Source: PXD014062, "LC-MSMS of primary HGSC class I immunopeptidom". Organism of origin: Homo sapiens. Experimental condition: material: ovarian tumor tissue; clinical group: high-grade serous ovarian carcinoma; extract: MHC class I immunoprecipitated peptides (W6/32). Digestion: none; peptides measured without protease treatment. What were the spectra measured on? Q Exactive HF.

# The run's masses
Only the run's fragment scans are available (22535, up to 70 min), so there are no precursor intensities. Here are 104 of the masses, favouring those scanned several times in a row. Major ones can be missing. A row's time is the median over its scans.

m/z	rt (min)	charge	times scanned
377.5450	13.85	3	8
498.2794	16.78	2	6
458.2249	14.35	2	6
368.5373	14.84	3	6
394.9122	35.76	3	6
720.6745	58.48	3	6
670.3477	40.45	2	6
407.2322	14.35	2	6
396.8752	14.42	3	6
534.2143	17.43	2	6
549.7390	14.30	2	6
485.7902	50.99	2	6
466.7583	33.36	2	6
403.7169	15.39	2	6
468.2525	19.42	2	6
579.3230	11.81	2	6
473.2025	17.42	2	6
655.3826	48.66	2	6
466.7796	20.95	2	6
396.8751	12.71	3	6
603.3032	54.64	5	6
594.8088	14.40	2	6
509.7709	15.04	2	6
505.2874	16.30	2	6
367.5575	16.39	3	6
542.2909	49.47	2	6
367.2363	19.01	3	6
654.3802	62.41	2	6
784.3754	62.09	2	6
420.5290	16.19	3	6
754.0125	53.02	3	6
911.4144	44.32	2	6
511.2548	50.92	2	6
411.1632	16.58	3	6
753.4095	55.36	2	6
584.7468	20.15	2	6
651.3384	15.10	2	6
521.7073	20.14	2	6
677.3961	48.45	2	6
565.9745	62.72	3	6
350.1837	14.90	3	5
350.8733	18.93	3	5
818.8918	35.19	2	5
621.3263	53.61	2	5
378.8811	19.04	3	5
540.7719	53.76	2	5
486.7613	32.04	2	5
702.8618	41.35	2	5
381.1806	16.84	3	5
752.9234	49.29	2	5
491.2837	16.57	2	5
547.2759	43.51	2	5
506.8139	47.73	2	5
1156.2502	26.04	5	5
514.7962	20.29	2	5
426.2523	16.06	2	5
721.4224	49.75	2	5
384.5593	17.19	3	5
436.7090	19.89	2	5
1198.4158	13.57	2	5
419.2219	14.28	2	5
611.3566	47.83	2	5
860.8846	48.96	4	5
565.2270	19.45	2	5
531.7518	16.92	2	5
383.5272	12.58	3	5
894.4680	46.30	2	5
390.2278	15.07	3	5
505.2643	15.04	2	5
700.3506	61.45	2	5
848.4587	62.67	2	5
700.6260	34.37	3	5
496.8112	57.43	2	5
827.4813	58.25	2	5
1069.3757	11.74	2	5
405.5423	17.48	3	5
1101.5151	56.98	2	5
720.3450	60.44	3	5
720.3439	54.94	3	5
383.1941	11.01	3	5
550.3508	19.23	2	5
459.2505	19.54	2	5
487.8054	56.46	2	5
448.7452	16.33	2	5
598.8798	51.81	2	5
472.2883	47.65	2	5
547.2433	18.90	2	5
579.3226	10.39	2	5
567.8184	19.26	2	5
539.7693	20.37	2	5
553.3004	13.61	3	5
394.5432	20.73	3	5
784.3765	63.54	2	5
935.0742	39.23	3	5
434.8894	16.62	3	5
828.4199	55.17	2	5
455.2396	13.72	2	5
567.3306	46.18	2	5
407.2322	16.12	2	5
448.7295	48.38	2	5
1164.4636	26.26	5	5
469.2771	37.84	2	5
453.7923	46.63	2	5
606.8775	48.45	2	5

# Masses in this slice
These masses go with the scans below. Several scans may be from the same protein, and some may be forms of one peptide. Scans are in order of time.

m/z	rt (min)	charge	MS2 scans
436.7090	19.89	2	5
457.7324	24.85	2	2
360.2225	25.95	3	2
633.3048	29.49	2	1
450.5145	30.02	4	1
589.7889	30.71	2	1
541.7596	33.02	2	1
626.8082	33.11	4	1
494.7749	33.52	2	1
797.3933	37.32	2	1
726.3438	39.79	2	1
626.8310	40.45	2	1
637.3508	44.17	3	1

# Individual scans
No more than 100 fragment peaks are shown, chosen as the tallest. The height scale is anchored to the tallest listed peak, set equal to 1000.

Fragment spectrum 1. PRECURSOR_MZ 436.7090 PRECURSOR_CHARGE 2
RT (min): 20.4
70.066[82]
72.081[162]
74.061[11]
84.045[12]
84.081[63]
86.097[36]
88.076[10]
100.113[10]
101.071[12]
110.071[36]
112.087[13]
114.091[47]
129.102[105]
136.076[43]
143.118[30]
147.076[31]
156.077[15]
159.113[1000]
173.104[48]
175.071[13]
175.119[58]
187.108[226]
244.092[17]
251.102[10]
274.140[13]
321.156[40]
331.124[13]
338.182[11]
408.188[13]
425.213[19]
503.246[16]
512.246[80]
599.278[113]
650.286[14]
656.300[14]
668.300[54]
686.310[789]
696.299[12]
Putative IDs:
- SVSSSSYR, 98%
From: Vimentin (VIM, P08670)
Explained peaks: Imm-V = 72.08, Imm-R-NH3 = 112.09, Imm-Y = 136.08, internal-SS-CO = 147.08, a2 = 159.11, internal-SS = 175.07, y1 = 175.12, b2 = 187.11, internal-SY = 251.10, b3 = 274.14, y2-NH3 = 321.16, y2 = 338.18, y3-NH3 = 408.19, y3 = 425.21, y4 = 512.25, y5 = 599.28, y6-H2O = 668.30, y6 = 686.31

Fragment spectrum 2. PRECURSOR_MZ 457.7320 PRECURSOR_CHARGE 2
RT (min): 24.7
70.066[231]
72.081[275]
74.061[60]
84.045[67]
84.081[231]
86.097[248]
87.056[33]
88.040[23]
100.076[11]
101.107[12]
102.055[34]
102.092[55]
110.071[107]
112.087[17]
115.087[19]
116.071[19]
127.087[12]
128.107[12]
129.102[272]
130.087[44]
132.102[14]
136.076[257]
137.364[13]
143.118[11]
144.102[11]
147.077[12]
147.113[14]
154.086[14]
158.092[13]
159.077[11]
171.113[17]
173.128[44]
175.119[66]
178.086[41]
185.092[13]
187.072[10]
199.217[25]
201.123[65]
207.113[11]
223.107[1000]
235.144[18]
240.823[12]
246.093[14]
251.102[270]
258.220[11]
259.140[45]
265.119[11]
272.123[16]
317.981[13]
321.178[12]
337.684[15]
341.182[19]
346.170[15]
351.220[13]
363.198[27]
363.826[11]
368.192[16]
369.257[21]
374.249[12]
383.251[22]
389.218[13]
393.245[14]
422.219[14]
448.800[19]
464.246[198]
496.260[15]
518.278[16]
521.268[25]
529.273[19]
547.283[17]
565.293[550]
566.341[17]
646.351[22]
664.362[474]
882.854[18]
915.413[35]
Putative IDs:
- SYVTTSTR, 95%
From: Vimentin (VIM, P08670)
Explained peaks: Imm-V = 72.08, Imm-T = 74.06, Imm-R-NH3 = 112.09, Imm-Y = 136.08, y1-NH3 = 158.09, internal-VT-CO = 173.13, y1 = 175.12, internal-VT = 201.12, a2 = 223.11, b2 = 251.10, y2-NH3 = 259.14, y3-NH3 = 346.17, y3 = 363.20, y4 = 464.25, y5-H2O = 547.28, y5 = 565.29, y6-H2O = 646.35, y6 = 664.36

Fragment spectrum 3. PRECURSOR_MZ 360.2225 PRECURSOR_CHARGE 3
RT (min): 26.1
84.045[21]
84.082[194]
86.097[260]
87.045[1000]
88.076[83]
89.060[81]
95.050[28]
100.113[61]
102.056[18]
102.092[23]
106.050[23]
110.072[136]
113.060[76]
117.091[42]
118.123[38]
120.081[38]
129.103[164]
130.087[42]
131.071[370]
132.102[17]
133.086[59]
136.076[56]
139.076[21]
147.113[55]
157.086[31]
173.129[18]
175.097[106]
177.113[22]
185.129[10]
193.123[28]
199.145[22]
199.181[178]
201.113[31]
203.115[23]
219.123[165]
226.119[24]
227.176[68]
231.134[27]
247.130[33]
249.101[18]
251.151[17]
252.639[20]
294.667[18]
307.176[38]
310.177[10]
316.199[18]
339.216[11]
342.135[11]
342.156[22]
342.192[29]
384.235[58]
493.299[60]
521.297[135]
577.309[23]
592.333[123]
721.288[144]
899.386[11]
Putative IDs: unidentified

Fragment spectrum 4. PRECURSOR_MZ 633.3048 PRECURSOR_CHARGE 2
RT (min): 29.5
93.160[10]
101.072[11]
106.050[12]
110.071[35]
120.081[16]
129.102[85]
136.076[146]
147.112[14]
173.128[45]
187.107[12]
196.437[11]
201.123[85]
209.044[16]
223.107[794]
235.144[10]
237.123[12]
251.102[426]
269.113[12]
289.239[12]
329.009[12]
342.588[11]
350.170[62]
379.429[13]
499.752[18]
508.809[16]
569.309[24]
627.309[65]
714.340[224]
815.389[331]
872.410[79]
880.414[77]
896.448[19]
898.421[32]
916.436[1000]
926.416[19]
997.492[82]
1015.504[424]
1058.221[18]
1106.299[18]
Relative to scan 2, this peptide measures about 351.15 Da heavier. Recurring here: scan 2's b2. Moved by the same mass: scan 2's y3 to 714.34 (y6 here), y4 to 815.39 (y7 here), y5 to 916.44 (y8 here), y6 to 1015.50 (y9 here).
Putative IDs:
- SYVTTSTRTYS, 99%
From: Vimentin (VIM, P08670)
Explained peaks: y1 = 106.05, Imm-Y = 136.08, internal-VT-CO = 173.13, internal-VT = 201.12, a2 = 223.11, b2 = 251.10, y2 = 269.11, b3 = 350.17, y5 = 627.31, y6 = 714.34, y7 = 815.39, b8 = 896.45, y8-H2O = 898.42, y8 = 916.44, b9 = 997.49, y9 = 1015.50

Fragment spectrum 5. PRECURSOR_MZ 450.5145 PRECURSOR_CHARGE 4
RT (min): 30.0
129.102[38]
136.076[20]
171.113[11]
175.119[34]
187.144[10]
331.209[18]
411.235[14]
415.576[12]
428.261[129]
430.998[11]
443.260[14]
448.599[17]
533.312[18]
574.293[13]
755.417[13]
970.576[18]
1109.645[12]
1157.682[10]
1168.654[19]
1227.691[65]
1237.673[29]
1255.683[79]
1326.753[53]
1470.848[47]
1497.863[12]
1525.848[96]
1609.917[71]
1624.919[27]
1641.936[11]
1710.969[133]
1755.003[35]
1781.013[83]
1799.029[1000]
Putative IDs:
- ATRSSAVRLRSSVPGVR, 90%
From: Vimentin (VIM, P08670)
Explained peaks: y1 = 175.12, y3 = 331.21, y4-NH3 = 411.24, y4 = 428.26, b6 = 574.29, y9 = 970.58, y10-NH3 = 1109.65, b11-NH3 = 1168.65, b12-NH3 = 1255.68, y14 = 1470.85, a15 = 1497.86, b15 = 1525.85, y15-NH3 = 1609.92, b16 = 1624.92, y16-NH3 = 1710.97, precursor = 1799.03

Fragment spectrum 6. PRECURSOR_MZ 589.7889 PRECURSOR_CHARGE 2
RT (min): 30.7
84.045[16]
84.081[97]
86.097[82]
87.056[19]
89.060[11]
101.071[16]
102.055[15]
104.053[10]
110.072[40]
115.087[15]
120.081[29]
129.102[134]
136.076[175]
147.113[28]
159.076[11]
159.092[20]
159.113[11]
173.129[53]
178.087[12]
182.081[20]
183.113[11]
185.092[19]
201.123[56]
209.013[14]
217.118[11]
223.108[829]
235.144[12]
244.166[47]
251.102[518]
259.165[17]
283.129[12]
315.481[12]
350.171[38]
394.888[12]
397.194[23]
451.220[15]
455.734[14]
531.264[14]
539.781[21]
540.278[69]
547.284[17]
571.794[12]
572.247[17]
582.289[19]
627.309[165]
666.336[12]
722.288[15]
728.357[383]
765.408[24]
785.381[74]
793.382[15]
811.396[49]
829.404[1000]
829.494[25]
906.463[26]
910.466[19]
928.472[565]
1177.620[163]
Compared with scan 4, this peptide measures about 87.03 Da lighter. Recurring here: that scan's b2 and b3. Shifted by that mass: scan 4's y2 to 182.08 (y1 here), y5 to 540.28 (y4 here), y6 to 627.31 (y5 here), y7 to 728.36 (y6 here), y8 to 829.40 (y7 here).
Putative IDs:
- SYVTTSTRTY, 99%
From: Vimentin (VIM, P08670)
Explained peaks: Imm-Y = 136.08, internal-VT-CO = 173.13, y1 = 182.08, internal-VT-H2O = 183.11, internal-VT = 201.12, a2 = 223.11, b2 = 251.10, y2 = 283.13, b3 = 350.17, b4 = 451.22, y8-H2O^2 = 455.73, y4 = 540.28, y5 = 627.31, y6 = 728.36, y7-H2O = 811.40, y7 = 829.40, y8-H2O = 910.47, y8 = 928.47

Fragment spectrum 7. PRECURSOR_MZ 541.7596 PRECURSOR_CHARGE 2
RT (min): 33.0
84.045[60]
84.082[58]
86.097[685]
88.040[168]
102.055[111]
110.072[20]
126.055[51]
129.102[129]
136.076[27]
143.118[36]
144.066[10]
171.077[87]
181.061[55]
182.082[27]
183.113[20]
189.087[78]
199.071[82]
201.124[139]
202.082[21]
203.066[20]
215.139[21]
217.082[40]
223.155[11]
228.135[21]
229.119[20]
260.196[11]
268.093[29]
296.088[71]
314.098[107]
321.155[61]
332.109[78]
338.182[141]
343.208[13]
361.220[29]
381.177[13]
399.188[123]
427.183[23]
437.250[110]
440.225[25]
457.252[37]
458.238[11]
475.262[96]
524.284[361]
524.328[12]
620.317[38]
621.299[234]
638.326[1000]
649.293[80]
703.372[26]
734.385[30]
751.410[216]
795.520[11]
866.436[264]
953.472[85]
Putative IDs:
- ESDINSVRY, 99%
From: Guanine nucleotide-binding protein subunit beta-5 (GNB5, O14775)
Explained peaks: Imm-E-H2O = 84.05, Imm-L/I = 86.10, Imm-D = 88.04, a1 = 102.06, Imm-Y = 136.08, y1 = 182.08, a2 = 189.09, b2-H2O = 199.07, internal-DI-CO = 201.12, internal-NS = 202.08, internal-SD = 203.07, b2 = 217.08, internal-IN = 228.14, internal-DI = 229.12, b3-H2O = 314.10, y2-NH3 = 321.16, b3 = 332.11, y2 = 338.18, internal-SVR = 343.21, b4-H2O = 427.18, y3 = 437.25, internal-NSVR = 457.25, y4 = 524.28, y5-H2O = 620.32, y5-NH3 = 621.30, y5 = 638.33, y6-NH3 = 734.39, y6 = 751.41, y7 = 866.44, y8 = 953.47

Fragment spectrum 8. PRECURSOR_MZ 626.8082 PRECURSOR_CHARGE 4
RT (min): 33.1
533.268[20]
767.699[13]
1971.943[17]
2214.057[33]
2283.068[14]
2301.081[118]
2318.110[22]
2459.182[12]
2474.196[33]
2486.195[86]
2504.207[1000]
Putative IDs:
- SVSSSSYRRMFGGPGTASRPSSSR, 60%
From: Vimentin (VIM, P08670), if the peptide is right
Explained peaks: y5 = 533.27, b19 = 1971.94, y21-NH3 = 2214.06, y22-NH3 = 2301.08, y22 = 2318.11, precursor = 2504.21

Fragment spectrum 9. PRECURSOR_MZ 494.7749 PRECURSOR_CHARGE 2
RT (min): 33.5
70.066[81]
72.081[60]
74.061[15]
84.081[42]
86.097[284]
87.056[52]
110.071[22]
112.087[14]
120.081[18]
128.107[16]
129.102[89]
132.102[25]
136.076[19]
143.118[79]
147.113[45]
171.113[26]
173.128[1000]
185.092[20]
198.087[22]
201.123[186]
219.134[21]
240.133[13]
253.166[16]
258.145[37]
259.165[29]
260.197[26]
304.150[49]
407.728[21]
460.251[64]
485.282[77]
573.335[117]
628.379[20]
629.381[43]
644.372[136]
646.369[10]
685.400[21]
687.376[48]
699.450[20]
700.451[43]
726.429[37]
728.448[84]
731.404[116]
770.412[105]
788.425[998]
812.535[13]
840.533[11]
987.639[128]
Putative IDs:
- SLGSALRPST, 99%
From: Vimentin (VIM, P08670)
Explained peaks: Imm-P = 70.07, Imm-T = 74.06, Imm-L/I = 86.10, Imm-R-NH3 = 112.09, internal-LG-CO = 143.12, internal-LG = 171.11, a2 = 173.13, internal-PS = 185.09, b2 = 201.12, b3-H2O = 240.13, b3 = 258.15, y3 = 304.15, y4 = 460.25, y5 = 573.34, y6 = 644.37, b7 = 685.40, y7 = 731.40, y8-H2O = 770.41, y8 = 788.43

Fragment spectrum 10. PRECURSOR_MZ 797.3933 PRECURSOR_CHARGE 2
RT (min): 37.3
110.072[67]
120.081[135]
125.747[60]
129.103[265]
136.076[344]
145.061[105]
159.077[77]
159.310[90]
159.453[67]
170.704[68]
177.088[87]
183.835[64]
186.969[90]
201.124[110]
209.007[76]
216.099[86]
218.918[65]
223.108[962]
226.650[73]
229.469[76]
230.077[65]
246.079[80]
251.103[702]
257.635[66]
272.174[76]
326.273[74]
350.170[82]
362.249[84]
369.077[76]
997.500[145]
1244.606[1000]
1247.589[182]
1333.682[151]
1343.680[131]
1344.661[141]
Compared with scan 4, this peptide measures about 328.18 Da heavier. Shared peaks include that scan's b2, b3 and b9. Moved by the same mass: scan 4's y8 to 1244.61 (y12 here), y9 to 1343.68 (y13 here).
Putative IDs:
- SYVTTSTRTYSLGSA, 90%
From: Vimentin (VIM, P08670)
Explained peaks: Imm-Y = 136.08, internal-GS = 145.06, y2-H2O = 159.08, y2 = 177.09, internal-VT = 201.12, y3-H2O = 216.10, a2 = 223.11, b2 = 251.10, b3 = 350.17, b9 = 997.50, y12 = 1244.61, b11 = 1247.59, y13 = 1343.68

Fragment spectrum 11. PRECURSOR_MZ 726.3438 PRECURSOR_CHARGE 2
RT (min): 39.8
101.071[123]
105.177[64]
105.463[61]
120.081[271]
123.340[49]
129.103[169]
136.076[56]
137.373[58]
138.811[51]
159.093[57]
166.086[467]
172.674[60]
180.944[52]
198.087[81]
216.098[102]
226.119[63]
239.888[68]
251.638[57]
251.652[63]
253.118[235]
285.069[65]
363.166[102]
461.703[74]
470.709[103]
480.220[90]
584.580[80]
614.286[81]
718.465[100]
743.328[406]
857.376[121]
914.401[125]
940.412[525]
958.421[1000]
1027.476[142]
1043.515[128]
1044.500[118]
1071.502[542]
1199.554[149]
Putative IDs:
- QREEAENTLQSF, 99%
From: Vimentin (VIM, P08670)
Explained peaks: a1 = 101.07, Imm-F = 120.08, y1 = 166.09, internal-NT-H2O = 198.09, internal-NT = 216.10, y2 = 253.12, y3-H2O = 363.17, b8-H2O^2 = 470.71, b5 = 614.29, b6 = 743.33, b7 = 857.38, b8-H2O = 940.41, b8 = 958.42, a9 = 1043.52, b9 = 1071.50, b10 = 1199.55

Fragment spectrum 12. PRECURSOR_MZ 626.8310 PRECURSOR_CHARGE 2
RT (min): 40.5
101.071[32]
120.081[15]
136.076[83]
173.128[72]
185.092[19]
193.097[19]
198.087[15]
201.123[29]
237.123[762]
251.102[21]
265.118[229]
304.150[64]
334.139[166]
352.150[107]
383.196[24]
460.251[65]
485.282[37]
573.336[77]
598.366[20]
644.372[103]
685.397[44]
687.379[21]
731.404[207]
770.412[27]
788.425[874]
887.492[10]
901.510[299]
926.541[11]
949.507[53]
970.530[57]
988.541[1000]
Compared with scan 9, the neutral mass is about 264.11 Da heavier. Shared peaks include scan 9's y3, y4, y5, y6, y7 and y8. Shifted by that mass: that scan's b7 to 949.51 (b9 here).
Putative IDs:
- TYSLGSALRPST, 99%
From: Vimentin (VIM, P08670)
Explained peaks: Imm-Y = 136.08, internal-SL-CO = 173.13, internal-PS = 185.09, internal-SL = 201.12, a2 = 237.12, internal-YS = 251.10, b2 = 265.12, y3 = 304.15, b3-H2O = 334.14, b3 = 352.15, y4 = 460.25, y5 = 573.34, y6 = 644.37, y7 = 731.40, y8-H2O = 770.41, y8 = 788.43, y9 = 901.51, b9 = 949.51, y10-H2O = 970.53, y10 = 988.54

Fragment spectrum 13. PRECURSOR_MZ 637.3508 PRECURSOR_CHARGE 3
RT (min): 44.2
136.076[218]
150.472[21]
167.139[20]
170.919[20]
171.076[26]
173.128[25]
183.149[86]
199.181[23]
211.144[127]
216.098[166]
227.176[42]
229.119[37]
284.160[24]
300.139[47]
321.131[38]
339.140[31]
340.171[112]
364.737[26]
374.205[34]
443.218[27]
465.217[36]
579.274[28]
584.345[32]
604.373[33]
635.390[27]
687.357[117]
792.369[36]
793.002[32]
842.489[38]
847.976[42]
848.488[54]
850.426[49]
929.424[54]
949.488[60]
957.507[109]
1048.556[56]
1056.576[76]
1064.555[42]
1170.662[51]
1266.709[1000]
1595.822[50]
Putative IDs:
- TNLDSLPLVDTHSKRTL, 90%
From: Vimentin (VIM, P08670)
Explained peaks: internal-LP-CO = 183.15, internal-LP = 211.14, b2 = 216.10, internal-LD = 229.12, y5 = 604.37, y7 = 842.49, y15^2 = 847.98, y8 = 957.51, y9 = 1056.58, y11 = 1266.71

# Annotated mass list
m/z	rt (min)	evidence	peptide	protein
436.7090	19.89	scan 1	SVSSSSYR	VIM
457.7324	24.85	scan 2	SYVTTSTR	VIM
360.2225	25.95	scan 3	unassigned	-
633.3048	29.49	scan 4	SYVTTSTRTYS	VIM
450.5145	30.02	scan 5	ATRSSAVRLRSSVPGVR	VIM
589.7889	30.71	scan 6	SYVTTSTRTY	VIM
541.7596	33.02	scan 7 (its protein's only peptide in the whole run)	ESDINSVRY	GNB5 (rests on one peptide)
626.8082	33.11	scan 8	SVSSSSYRRMFGGPGTASRPSSSR (uncertain)	VIM, if the peptide is right
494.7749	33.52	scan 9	SLGSALRPST	VIM
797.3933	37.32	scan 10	SYVTTSTRTYSLGSA	VIM
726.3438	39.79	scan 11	QREEAENTLQSF	VIM
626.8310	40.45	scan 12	TYSLGSALRPST	VIM
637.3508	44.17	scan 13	TNLDSLPLVDTHSKRTL	VIM

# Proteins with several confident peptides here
- Scans 1, 2, 4, 5, 6, 9, 10, 11, 12 and 13: 10 peptides of Vimentin (VIM, P08670). These scans cover residues 5-12, 29-48, 62-78, 195-206 and 426-442 of its 466 residues. Scan 8 may belong here too.